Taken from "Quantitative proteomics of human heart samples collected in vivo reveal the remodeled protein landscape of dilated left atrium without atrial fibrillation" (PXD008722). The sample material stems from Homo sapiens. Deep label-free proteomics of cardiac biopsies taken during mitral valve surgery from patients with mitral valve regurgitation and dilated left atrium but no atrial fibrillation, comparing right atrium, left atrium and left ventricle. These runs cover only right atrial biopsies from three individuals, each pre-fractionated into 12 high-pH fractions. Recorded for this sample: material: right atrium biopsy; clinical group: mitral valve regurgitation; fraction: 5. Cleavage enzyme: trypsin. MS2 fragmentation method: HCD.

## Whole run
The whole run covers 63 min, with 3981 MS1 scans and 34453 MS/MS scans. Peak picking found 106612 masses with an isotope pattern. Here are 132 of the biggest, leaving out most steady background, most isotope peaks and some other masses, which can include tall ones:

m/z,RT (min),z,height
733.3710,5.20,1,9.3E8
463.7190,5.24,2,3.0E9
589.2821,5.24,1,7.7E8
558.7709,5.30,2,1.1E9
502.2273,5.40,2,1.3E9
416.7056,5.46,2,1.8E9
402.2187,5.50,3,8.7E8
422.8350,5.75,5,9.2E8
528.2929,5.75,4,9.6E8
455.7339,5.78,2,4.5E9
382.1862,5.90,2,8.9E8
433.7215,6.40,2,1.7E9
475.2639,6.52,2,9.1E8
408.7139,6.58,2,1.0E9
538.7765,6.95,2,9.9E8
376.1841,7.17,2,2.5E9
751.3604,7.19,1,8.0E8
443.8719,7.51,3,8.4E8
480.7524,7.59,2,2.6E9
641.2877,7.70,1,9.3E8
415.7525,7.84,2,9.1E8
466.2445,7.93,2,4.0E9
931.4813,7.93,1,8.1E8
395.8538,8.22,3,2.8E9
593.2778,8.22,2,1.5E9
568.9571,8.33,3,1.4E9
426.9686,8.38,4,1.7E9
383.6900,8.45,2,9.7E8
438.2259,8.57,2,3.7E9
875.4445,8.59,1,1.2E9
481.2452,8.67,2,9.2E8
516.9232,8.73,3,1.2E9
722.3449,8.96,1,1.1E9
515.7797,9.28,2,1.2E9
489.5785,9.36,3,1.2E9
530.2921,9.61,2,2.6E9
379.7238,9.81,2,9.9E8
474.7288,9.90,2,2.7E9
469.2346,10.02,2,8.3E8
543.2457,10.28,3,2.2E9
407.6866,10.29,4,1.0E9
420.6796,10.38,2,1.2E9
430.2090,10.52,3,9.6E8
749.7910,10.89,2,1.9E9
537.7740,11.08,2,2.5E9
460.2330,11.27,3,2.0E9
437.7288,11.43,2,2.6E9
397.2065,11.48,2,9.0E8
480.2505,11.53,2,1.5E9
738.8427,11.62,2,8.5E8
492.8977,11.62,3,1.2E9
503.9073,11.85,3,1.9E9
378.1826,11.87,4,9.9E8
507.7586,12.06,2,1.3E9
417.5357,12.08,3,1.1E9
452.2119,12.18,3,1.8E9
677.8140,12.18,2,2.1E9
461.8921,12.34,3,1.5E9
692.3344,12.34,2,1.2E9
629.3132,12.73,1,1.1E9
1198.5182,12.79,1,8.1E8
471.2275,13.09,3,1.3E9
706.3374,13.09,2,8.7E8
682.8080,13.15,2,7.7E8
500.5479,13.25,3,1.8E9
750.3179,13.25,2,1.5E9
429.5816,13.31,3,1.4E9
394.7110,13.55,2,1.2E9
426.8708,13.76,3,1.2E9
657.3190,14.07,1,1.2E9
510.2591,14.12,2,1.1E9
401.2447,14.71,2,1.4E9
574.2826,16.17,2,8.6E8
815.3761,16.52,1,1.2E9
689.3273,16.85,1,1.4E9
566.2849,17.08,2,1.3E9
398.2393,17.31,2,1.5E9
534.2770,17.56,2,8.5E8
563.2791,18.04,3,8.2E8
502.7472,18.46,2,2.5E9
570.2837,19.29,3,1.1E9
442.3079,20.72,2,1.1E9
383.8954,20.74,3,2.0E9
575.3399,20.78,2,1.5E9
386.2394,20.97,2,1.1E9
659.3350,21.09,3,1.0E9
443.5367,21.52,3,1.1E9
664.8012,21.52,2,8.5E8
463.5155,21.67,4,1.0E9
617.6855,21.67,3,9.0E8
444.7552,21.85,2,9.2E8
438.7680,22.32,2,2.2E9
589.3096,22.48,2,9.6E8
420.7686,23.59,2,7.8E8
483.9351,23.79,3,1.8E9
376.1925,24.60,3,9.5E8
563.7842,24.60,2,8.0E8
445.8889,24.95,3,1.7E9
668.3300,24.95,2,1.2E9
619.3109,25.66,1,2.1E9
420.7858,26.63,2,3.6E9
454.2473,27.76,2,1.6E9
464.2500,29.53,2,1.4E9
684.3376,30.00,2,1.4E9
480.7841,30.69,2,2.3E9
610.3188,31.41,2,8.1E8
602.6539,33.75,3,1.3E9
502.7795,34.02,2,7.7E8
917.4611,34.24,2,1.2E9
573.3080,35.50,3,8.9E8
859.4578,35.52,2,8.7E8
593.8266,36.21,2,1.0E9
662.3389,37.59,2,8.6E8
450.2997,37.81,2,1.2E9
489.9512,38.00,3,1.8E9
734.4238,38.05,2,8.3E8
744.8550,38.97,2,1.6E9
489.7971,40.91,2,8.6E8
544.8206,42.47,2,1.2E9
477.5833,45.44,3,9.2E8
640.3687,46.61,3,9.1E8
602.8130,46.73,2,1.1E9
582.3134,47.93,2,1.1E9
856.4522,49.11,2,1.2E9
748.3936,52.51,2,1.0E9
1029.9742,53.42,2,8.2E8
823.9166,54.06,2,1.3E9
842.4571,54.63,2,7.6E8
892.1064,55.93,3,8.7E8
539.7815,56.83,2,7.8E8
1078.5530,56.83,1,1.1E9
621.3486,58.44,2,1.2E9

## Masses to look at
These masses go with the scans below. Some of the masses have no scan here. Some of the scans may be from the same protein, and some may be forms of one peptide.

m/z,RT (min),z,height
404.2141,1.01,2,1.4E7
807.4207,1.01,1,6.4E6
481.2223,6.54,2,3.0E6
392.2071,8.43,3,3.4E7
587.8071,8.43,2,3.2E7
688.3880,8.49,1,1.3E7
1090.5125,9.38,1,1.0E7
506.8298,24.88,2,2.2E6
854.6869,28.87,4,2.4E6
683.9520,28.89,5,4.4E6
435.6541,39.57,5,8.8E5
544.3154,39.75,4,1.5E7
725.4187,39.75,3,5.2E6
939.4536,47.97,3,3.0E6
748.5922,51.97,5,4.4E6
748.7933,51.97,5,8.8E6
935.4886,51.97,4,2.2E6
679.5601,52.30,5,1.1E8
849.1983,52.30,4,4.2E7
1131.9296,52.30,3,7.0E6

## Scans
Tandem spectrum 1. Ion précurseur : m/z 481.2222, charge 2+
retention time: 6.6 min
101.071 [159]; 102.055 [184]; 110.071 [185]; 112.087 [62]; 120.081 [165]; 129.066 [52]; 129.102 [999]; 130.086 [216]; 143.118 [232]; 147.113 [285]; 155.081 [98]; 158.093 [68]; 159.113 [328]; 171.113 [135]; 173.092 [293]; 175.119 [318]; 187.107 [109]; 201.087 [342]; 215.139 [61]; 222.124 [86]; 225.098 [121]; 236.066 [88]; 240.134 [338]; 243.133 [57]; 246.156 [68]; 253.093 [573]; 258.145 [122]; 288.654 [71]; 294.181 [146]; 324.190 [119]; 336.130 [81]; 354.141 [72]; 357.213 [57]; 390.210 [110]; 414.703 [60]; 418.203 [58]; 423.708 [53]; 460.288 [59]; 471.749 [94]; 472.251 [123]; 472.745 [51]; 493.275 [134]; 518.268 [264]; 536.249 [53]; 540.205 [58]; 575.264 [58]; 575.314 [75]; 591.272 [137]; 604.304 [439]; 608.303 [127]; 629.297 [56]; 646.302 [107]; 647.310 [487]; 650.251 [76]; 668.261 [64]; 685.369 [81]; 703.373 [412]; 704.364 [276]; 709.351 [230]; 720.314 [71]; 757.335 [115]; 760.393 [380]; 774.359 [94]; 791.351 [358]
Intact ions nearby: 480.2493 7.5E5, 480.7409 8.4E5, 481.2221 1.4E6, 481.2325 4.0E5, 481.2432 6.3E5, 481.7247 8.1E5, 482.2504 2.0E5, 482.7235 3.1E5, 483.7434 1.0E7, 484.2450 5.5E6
Interpretation: DHTN(deam)AQFK
Match probability: 98%
Peaks accounted for:
* 101.071 = immonium Q
* 110.071 = immonium H
* 120.081 = immonium F
* 129.102 = y1-H2O
* 130.086 = y1-NH3
* 147.113 = y1
* 225.098 = a2
* 253.093 = b2
* 294.181 = y2
* 336.130 = b3-H2O
* 354.141 = b3
* 414.703 = y7-H2O++
* 423.708 = y7++
* 493.275 = y4
* 540.205 = b5
* 591.272 = y5-NH3
* 608.303 = y5
* 650.251 = b6-H2O
* 668.261 = b6
* 709.351 = y6

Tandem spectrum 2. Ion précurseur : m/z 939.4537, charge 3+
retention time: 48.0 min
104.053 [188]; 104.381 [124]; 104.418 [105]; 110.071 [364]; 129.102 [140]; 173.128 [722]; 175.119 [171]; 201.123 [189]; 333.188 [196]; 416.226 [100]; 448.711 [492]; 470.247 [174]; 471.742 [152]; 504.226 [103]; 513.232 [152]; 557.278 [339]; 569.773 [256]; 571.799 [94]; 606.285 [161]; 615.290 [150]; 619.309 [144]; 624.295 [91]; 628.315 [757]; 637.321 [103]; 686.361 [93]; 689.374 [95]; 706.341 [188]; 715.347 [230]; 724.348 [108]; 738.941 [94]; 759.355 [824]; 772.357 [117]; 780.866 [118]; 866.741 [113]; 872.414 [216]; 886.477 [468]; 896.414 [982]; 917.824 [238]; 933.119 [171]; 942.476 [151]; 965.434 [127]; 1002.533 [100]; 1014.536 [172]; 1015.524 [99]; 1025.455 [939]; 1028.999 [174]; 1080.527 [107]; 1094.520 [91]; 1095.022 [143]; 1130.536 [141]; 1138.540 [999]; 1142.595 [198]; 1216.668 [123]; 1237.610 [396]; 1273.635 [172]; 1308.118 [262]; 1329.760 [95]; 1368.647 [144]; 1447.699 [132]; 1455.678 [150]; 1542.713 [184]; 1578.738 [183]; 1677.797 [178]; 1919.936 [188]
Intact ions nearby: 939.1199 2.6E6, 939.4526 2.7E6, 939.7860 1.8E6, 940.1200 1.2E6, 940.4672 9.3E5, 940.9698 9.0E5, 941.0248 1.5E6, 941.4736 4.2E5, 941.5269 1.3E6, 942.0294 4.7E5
Interpretation: SIPLRGFDQQMSSMVIEHMASHGTR picked at isotope +1
Match probability: 99%
Peaks accounted for:
* 104.053 = immonium M
* 110.071 = immonium H
* 173.128 = a2
* 175.119 = y1
* 201.123 = b2
* 333.188 = y3
* 448.711 = y8++
* 470.247 = y4
* 504.226 = y9-H2O++
* 513.232 = y9++
* 557.278 = y5
* 569.773 = y10++
* 571.799 = b10++
* 619.309 = y11++
* 628.315 = y6
* 637.321 = b11++
* 686.361 = PLRGFD internal
* 715.347 = b13-H2O++
* 724.348 = b13++
* 759.355 = y7
* 780.866 = b14-H2O++
* 872.414 = y23+++
* 886.477 = b8
* 896.414 = y8
* 933.119 = parent-H2O+++
* 965.434 = y17++
* 1014.536 = b9
* 1025.455 = y9
* 1028.999 = b18++
* 1094.520 = b19++
* 1095.022 = b19++ isotope
* 1138.540 = y10
* 1142.595 = b10
* 1237.610 = y11
* 1273.635 = b11
* 1308.118 = y23++
* 1368.647 = y12
* 1447.699 = b13
* 1455.678 = y13
* 1542.713 = y14
* 1578.738 = b14
* 1677.797 = b15
* 1919.936 = b17

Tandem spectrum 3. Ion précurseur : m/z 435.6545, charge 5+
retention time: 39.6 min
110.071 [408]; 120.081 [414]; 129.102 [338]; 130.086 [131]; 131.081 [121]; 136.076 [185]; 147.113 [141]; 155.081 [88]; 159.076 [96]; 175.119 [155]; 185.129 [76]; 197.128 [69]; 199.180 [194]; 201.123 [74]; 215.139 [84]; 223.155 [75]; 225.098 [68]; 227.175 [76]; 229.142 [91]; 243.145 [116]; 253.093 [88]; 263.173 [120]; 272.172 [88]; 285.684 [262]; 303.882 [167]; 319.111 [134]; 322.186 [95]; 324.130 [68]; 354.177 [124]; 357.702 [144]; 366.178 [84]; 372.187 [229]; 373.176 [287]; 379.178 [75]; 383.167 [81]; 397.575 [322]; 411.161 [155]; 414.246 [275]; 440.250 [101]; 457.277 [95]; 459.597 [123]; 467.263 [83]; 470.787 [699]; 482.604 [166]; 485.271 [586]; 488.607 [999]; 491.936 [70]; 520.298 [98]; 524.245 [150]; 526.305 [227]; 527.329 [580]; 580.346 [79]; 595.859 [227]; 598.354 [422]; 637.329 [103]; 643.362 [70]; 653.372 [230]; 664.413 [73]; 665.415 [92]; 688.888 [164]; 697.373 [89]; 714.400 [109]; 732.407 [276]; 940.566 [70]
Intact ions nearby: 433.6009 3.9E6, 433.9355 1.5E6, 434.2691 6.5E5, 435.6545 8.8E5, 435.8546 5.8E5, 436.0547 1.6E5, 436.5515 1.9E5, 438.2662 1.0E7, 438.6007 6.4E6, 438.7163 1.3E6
Interpretation: GGKEILLSADHIIIATGGRPR
Match probability: 99%
Peaks accounted for:
* 110.071 = immonium H
* 131.081 = SA-CO internal
* 159.076 = SA internal
* 175.119 = y1
* 185.129 = IA internal
* 199.180 = IL-CO internal
* 201.123 = LS internal
* 225.098 = DH-CO internal
* 227.175 = IL internal
* 243.145 = b3
* 253.093 = DH internal
* 272.172 = y2
* 322.186 = y6++
* 324.130 = ADH internal
* 354.177 = b4-H2O
* 357.702 = y7++
* 366.178 = DHI internal
* 372.187 = b4
* 397.575 = y11+++
* 411.161 = SADH internal
* 414.246 = y8++
* 457.277 = a5
* 459.597 = y13+++
* 467.263 = b5-H2O
* 470.787 = y9++
* 485.271 = b5
* 488.607 = y14+++
* 526.305 = y15+++
* 527.329 = y10++
* 580.346 = b6-H2O
* 595.859 = y11++
* 598.354 = b6
* 643.362 = y6
* 653.372 = y12++
* 688.888 = y13++
* 697.373 = y7-NH3
* 714.400 = y7
* 732.407 = y14++
* 940.566 = y9

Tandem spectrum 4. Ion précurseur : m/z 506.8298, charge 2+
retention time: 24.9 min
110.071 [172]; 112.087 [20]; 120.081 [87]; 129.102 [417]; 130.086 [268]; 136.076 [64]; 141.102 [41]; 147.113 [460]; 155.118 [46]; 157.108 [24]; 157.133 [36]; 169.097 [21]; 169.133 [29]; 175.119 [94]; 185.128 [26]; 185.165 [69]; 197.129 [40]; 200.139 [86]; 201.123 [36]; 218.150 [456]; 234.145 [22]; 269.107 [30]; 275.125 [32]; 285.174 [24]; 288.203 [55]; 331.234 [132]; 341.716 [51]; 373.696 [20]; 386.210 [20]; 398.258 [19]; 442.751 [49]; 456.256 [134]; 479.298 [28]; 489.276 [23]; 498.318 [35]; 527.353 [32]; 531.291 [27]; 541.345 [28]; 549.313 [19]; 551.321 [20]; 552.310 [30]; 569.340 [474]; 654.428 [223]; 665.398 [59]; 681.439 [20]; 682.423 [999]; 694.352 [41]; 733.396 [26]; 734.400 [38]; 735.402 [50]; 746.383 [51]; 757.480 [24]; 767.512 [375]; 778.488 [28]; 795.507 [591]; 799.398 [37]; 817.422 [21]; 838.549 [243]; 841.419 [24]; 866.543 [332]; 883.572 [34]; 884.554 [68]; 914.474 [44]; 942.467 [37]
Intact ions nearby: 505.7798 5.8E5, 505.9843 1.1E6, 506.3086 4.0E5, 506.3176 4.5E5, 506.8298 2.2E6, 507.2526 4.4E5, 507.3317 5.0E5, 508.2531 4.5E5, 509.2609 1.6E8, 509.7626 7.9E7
Interpretation: RVAELLLAK
Match probability: 99%
Peaks accounted for:
* 112.087 = immonium R-NH3
* 129.102 = y1-H2O
* 130.086 = y1-NH3
* 147.113 = y1
* 157.133 = LA-CO internal
* 185.128 = LA internal
* 200.139 = y2-H2O
* 201.123 = y2-NH3
* 218.150 = y2
* 285.174 = b5++
* 331.234 = y3
* 341.716 = b6++
* 398.258 = b7++
* 456.256 = b4
* 498.318 = parent-NH3++
* 541.345 = a5
* 552.310 = b5-NH3
* 569.340 = b5
* 654.428 = a6
* 665.398 = b6-NH3
* 682.423 = b6
* 757.480 = y7
* 767.512 = a7
* 778.488 = b7-NH3
* 795.507 = b7
* 838.549 = a8
* 866.543 = b8

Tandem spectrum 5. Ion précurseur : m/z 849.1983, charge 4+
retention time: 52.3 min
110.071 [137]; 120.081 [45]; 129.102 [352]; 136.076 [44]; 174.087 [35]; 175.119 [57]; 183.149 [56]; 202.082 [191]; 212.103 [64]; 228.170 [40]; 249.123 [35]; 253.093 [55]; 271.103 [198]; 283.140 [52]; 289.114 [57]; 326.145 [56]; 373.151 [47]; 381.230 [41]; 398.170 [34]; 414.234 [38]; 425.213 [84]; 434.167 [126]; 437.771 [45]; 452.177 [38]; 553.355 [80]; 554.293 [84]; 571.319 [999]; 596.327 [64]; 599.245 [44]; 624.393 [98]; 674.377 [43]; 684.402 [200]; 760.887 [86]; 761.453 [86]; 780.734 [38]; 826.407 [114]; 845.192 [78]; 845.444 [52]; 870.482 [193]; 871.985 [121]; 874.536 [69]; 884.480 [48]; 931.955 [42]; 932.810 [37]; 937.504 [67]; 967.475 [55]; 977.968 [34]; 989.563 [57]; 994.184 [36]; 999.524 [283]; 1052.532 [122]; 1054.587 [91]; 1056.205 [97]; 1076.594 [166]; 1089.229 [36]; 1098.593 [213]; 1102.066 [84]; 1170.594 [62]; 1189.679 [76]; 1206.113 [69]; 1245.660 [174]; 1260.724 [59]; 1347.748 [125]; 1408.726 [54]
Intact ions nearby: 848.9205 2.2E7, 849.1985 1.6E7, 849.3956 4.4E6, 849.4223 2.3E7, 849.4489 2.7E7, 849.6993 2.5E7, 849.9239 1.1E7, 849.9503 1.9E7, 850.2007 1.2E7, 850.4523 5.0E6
Interpretation: KVADALTNAVAHVDDMPNALSALSDLHAHKLR
Match probability: 99%
Peaks accounted for:
* 110.071 = immonium H
* 175.119 = y1
* 228.170 = b2
* 283.140 = PNA internal
* 381.230 = y6++
* 414.234 = b4
* 437.771 = y7++
* 553.355 = y4
* 554.293 = PNALSA internal
* 596.327 = b12++
* 624.393 = y5
* 674.377 = y12++
* 760.887 = b15++
* 761.453 = y6
* 780.734 = y21+++
* 826.407 = b16++
* 871.985 = y16++
* 874.536 = y7
* 884.480 = b9
* 931.955 = b18++
* 932.810 = y26+++
* 937.504 = y17++
* 967.475 = b19++
* 989.563 = y8
* 994.184 = y28+++
* 1052.532 = y19++
* 1054.587 = b11
* 1056.205 = y30+++
* 1076.594 = y9
* 1089.229 = y31+++
* 1102.066 = y20++
* 1170.594 = y21++
* 1189.679 = y10
* 1206.113 = y22++
* 1260.724 = y11
* 1347.748 = y12

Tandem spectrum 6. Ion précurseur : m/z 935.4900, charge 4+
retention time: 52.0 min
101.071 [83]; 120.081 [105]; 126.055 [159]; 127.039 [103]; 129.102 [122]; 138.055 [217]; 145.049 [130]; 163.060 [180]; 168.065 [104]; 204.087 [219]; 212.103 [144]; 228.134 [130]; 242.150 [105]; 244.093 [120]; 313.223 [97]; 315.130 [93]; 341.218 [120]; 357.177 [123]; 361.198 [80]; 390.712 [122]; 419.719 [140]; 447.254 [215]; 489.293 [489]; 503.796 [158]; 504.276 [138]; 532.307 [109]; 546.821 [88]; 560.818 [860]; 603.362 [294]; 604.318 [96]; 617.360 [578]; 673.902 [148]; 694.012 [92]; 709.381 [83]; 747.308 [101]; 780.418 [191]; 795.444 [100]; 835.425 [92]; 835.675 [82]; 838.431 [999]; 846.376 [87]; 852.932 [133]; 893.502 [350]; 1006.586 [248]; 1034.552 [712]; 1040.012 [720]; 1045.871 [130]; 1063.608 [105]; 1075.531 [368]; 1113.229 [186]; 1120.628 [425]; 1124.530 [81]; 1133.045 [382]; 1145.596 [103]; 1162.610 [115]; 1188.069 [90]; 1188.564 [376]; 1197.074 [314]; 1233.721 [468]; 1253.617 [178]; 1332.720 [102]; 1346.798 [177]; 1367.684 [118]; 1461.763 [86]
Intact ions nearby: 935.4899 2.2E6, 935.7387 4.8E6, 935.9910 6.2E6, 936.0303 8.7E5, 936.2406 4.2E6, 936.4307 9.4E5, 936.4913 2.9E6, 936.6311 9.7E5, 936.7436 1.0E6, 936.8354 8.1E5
Interpretation: KLMHQAALLGGLIQDAPNYGWEVAQPVPHDWRK
Match probability: 99%
Peaks accounted for:
* 101.071 = immonium Q
* 129.102 = y1-H2O
* 212.103 = PN internal
* 228.134 = LGG internal
* 242.150 = IQ internal
* 244.093 = QD internal
* 315.130 = QDA internal
* 341.218 = LLGG internal
* 357.177 = IQD internal
* 390.712 = b7++
* 419.719 = y6++
* 447.254 = b8++
* 489.293 = y3
* 503.796 = b9++
* 532.307 = b10++
* 560.818 = b11++
* 604.318 = y4
* 617.360 = b12++
* 673.902 = b13++
* 709.381 = b6
* 747.308 = PNYGWE internal
* 780.418 = b7
* 795.444 = b15++
* 838.431 = y6
* 852.932 = y14++
* 893.502 = b8
* 1006.586 = b9
* 1034.552 = y8
* 1040.012 = y17++
* 1045.871 = b29+++
* 1063.608 = b10
* 1075.531 = y18++
* 1120.628 = b11
* 1124.530 = y19-NH3++
* 1133.045 = y19++
* 1162.610 = y9
* 1188.069 = y20-H2O++
* 1188.564 = y20-NH3++
* 1197.074 = y20++
* 1233.721 = b12
* 1253.617 = y21++
* 1332.720 = y11
* 1346.798 = b13
* 1461.763 = y12

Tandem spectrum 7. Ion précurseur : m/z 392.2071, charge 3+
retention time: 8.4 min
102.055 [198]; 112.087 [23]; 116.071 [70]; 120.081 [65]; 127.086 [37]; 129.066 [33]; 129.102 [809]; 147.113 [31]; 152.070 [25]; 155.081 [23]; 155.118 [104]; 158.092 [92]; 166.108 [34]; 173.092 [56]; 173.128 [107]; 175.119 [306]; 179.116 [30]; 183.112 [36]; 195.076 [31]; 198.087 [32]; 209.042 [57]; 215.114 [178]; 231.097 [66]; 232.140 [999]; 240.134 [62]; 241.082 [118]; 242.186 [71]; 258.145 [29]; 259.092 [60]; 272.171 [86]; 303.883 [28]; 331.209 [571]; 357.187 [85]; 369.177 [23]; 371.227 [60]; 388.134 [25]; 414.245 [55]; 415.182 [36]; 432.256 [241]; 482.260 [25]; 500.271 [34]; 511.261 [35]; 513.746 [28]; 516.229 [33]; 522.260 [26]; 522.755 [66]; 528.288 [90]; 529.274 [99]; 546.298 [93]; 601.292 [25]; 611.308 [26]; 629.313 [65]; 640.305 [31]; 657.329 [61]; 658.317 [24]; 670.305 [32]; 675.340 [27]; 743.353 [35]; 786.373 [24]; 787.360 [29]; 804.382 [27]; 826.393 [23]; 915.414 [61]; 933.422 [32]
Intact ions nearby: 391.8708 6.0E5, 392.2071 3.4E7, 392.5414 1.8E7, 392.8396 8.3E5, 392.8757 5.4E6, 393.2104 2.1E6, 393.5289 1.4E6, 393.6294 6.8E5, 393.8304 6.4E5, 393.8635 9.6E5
Interpretation: LKEEENTVGR
Match probability: 98%
Peaks accounted for:
* 102.055 = immonium E
* 112.087 = immonium R-NH3
* 158.092 = y1-NH3
* 166.108 = y3++
* 175.119 = y1
* 215.114 = y2-NH3
* 231.097 = EE-CO internal
* 232.140 = y2
* 240.134 = KE-H2O internal
* 241.082 = EE-H2O internal
* 242.186 = b2
* 258.145 = KE internal
* 259.092 = EE internal
* 331.209 = y3
* 371.227 = b3
* 388.134 = EEE internal
* 414.245 = y4-H2O
* 432.256 = y4
* 482.260 = b4-H2O
* 500.271 = b4
* 516.229 = KEEE internal
* 522.260 = y9-H2O++
* 522.755 = y9-NH3++
* 528.288 = y5-H2O
* 529.274 = y5-NH3
* 546.298 = y5
* 611.308 = b5-H2O
* 629.313 = b5
* 657.329 = y6-H2O
* 658.317 = y6-NH3
* 675.340 = y6
* 743.353 = b6
* 786.373 = y7-H2O
* 787.360 = y7-NH3
* 804.382 = y7
* 826.393 = b7-H2O
* 915.414 = y8-H2O
* 933.422 = y8

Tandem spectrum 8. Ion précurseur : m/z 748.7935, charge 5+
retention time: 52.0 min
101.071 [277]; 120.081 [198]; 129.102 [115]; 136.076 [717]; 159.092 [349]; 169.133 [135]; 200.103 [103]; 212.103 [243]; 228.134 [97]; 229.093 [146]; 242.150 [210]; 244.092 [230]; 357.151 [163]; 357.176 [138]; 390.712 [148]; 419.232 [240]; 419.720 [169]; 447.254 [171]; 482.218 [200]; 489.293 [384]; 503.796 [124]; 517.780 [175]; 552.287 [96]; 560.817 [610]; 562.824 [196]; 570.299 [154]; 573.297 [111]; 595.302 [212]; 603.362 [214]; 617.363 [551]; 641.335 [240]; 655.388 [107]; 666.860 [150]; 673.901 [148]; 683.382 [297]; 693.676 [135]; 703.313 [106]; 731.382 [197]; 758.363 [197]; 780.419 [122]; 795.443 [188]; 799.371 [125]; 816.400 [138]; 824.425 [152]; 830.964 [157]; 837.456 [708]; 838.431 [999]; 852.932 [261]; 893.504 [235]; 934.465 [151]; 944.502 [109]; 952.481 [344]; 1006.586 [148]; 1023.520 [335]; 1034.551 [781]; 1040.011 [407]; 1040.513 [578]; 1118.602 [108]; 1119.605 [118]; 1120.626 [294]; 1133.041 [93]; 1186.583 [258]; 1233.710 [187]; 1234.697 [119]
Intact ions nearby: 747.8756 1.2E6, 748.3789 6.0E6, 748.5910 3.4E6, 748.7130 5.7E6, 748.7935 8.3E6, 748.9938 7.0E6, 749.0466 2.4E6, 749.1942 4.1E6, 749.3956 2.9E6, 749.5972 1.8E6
Interpretation: KLMHQAALLGGLIQDAPNYGWEVAQPVPHDWRK picked at isotope +1
Match probability: 99%
Peaks accounted for:
* 101.071 = immonium Q
* 129.102 = y1-H2O
* 136.076 = immonium Y
* 159.092 = immonium W
* 200.103 = QA internal
* 212.103 = PN internal
* 228.134 = LGG internal
* 242.150 = IQ internal
* 244.092 = QD internal
* 357.176 = IQD internal
* 390.712 = b7++
* 419.720 = y6++
* 447.254 = b8++
* 489.293 = y3
* 503.796 = b9++
* 517.780 = y8++
* 560.817 = b11++
* 573.297 = y9-NH3++
* 617.363 = b12++
* 666.860 = y11++
* 673.901 = b13++
* 693.676 = y17+++
* 731.382 = y12++
* 780.419 = b7
* 795.443 = b15++
* 824.425 = y13++
* 830.964 = b16++
* 838.431 = y6
* 852.932 = y14++
* 893.504 = b8
* 934.465 = y15++
* 1006.586 = b9
* 1034.551 = y8
* 1040.011 = y17++
* 1040.513 = y17++ isotope
* 1120.626 = b11
* 1133.041 = y19++
* 1233.710 = b12

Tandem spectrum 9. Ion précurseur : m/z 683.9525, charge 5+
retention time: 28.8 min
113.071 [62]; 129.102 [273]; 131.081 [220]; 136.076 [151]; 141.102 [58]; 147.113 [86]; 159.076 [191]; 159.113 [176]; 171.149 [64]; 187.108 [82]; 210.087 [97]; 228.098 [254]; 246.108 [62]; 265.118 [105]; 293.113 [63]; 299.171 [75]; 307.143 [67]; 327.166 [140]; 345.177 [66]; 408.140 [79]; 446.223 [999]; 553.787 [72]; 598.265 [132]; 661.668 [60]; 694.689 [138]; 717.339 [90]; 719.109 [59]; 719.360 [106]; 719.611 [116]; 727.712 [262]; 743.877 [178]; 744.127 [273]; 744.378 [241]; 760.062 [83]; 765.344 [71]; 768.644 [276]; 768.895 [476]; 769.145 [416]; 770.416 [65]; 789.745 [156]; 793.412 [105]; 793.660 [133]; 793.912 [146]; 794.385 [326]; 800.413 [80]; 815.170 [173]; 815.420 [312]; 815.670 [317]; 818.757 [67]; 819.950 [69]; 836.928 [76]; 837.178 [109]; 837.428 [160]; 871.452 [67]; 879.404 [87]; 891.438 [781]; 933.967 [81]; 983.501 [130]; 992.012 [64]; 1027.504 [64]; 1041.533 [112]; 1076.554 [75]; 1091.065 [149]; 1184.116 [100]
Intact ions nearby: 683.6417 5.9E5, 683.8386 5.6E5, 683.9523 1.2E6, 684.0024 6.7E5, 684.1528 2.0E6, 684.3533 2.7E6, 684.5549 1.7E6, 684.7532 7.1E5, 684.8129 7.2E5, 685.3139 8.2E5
Interpretation: ASSVVVSGTPIRRPMGQMKPDDSKPPVYGAC(cam)K
Match probability: 90%
Peaks accounted for:
* 129.102 = y1-H2O
* 131.081 = a2
* 136.076 = immonium Y
* 147.113 = y1
* 159.076 = b2
* 228.098 = b3-H2O
* 246.108 = b3
* 307.143 = y2
* 327.166 = b4-H2O
* 345.177 = b4
* 446.223 = y8++
* 553.787 = y10++
* 598.265 = y5
* 717.339 = y13++
* 794.385 = y7
* 891.438 = y8

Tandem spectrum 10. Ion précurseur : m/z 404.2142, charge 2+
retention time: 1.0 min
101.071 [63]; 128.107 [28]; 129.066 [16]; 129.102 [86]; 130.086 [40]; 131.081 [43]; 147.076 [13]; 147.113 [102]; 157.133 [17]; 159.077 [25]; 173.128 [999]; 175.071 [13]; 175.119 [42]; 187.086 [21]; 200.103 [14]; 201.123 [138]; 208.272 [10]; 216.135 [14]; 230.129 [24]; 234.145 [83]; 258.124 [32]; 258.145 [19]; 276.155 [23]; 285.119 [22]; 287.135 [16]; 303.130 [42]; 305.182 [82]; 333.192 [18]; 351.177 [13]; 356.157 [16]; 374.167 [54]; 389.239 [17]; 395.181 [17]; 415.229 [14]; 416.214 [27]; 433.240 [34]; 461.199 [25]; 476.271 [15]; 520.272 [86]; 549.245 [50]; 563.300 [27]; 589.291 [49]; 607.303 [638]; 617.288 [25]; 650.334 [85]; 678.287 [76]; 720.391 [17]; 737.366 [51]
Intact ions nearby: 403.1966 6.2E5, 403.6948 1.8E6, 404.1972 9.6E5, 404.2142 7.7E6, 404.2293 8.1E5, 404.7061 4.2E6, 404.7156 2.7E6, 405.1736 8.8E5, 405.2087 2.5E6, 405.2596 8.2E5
Interpretation: SLSSQASK
Match probability: 99%
Peaks accounted for:
* 101.071 = immonium Q
* 129.102 = y1-H2O
* 130.086 = y1-NH3
* 131.081 = AS-CO internal
* 147.076 = SS-CO internal
* 147.113 = y1
* 159.077 = AS internal
* 173.128 = a2
* 175.071 = SS internal
* 200.103 = QA internal
* 201.123 = b2
* 216.135 = y2-H2O
* 234.145 = y2
* 285.119 = SSQ-H2O internal
* 287.135 = SQA internal
* 303.130 = SSQ internal
* 305.182 = y3
* 374.167 = SSQA internal
* 415.229 = y4-H2O
* 416.214 = y4-NH3
* 433.240 = y4
* 520.272 = y5
* 589.291 = y6-H2O
* 607.303 = y6
* 720.391 = y7

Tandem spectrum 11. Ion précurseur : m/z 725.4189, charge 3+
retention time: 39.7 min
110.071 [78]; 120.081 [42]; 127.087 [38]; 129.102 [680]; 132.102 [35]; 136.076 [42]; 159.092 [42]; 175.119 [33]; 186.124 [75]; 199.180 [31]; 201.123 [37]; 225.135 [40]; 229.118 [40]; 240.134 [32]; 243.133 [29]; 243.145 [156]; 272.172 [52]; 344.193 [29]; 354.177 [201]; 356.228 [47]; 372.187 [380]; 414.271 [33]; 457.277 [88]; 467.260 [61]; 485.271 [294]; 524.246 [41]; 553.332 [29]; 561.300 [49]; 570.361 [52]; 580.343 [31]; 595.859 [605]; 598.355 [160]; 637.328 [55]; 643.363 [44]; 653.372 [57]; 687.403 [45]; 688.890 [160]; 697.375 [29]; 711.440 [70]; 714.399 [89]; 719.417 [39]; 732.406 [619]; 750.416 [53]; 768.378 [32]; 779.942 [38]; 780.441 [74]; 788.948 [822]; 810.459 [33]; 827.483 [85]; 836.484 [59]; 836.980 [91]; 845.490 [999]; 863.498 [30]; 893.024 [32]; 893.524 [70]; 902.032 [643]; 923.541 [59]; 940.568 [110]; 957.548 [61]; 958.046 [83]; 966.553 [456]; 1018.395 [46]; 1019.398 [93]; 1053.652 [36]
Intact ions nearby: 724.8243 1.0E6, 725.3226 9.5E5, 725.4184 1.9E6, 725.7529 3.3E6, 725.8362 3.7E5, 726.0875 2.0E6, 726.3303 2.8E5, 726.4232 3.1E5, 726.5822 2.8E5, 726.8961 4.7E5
Same neutral mass as scan 3, in a different charge state and at about the same time. The peaks in common include scan 3's y2, y6, y7, y9, y11++, y12++, y13++ and y14++.
Interpretation: GGKEILLSADHIIIATGGRPR
Match probability: 99%
Peaks accounted for:
* 110.071 = immonium H
* 175.119 = y1
* 186.124 = GK internal
* 201.123 = LS internal
* 225.135 = b3-H2O
* 243.133 = EI internal
* 243.145 = b3
* 272.172 = y2
* 344.193 = a4
* 354.177 = b4-H2O
* 372.187 = b4
* 457.277 = a5
* 467.260 = b5-H2O
* 485.271 = b5
* 561.300 = b11++
* 570.361 = a6
* 580.343 = b6-H2O
* 595.859 = y11++
* 598.355 = b6
* 643.363 = y6
* 653.372 = y12++
* 687.403 = y19+++
* 688.890 = y13++
* 697.375 = y7-NH3
* 711.440 = b7
* 714.399 = y7
* 719.417 = parent-H2O+++
* 732.406 = y14++
* 779.942 = y15-H2O++
* 780.441 = y15-NH3++
* 788.948 = y15++
* 810.459 = y8-NH3
* 827.483 = y8
* 893.024 = y17-H2O++
* 893.524 = y17-NH3++
* 902.032 = y17++
* 923.541 = y9-NH3
* 940.568 = y9
* 957.548 = y18-H2O++
* 958.046 = y18-NH3++
* 966.553 = y18++
* 1053.652 = y10

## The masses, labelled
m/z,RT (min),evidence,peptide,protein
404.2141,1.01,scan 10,SLSSQASK,FN3K
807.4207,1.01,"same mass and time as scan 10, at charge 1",SLSSQASK,FN3K
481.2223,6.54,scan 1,DHTN(deam)AQFK,NDUFS3
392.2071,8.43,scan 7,LKEEENTVGR,FN3K
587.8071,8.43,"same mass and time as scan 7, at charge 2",LKEEENTVGR,FN3K
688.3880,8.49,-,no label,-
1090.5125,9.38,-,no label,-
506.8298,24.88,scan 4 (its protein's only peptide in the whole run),RVAELLLAK,QNG1 (rests on one peptide)
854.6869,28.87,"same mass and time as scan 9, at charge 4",ASSVVVSGTPIRRPMGQMKPDDSKPPVYGAC(cam)K,FAH
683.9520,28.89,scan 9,ASSVVVSGTPIRRPMGQMKPDDSKPPVYGAC(cam)K,FAH
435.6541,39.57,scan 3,GGKEILLSADHIIIATGGRPR,TXNRD2
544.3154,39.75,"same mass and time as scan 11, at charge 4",GGKEILLSADHIIIATGGRPR,TXNRD2
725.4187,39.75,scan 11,GGKEILLSADHIIIATGGRPR,TXNRD2
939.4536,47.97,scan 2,SIPLRGFDQQMSSMVIEHMASHGTR picked at isotope +1,TXNRD2
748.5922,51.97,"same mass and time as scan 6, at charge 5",KLMHQAALLGGLIQDAPNYGWEVAQPVPHDWRK,TXNRD2
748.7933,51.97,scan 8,KLMHQAALLGGLIQDAPNYGWEVAQPVPHDWRK picked at isotope +1,TXNRD2
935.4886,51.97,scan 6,KLMHQAALLGGLIQDAPNYGWEVAQPVPHDWRK,TXNRD2
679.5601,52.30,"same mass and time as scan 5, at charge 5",KVADALTNAVAHVDDMPNALSALSDLHAHKLR,HBA1 (or a close relative)
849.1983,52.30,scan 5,KVADALTNAVAHVDDMPNALSALSDLHAHKLR,HBA1 (or a close relative)
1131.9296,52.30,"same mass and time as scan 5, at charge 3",KVADALTNAVAHVDDMPNALSALSDLHAHKLR,HBA1 (or a close relative)

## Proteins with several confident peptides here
- Scans 2, 3, 6, 8 and 11: 3 peptides of Thioredoxin reductase 2, mitochondrial (TXNRD2, Q9NNW7). These scans cover residues 95-127, 173-193 and 250-274 of its 524 residues.
- Scans 7 and 10: 2 peptides of Fructosamine-3-kinase (FN3K, Q9H479). These scans cover residues 95-102 and 121-130 of its 309 residues.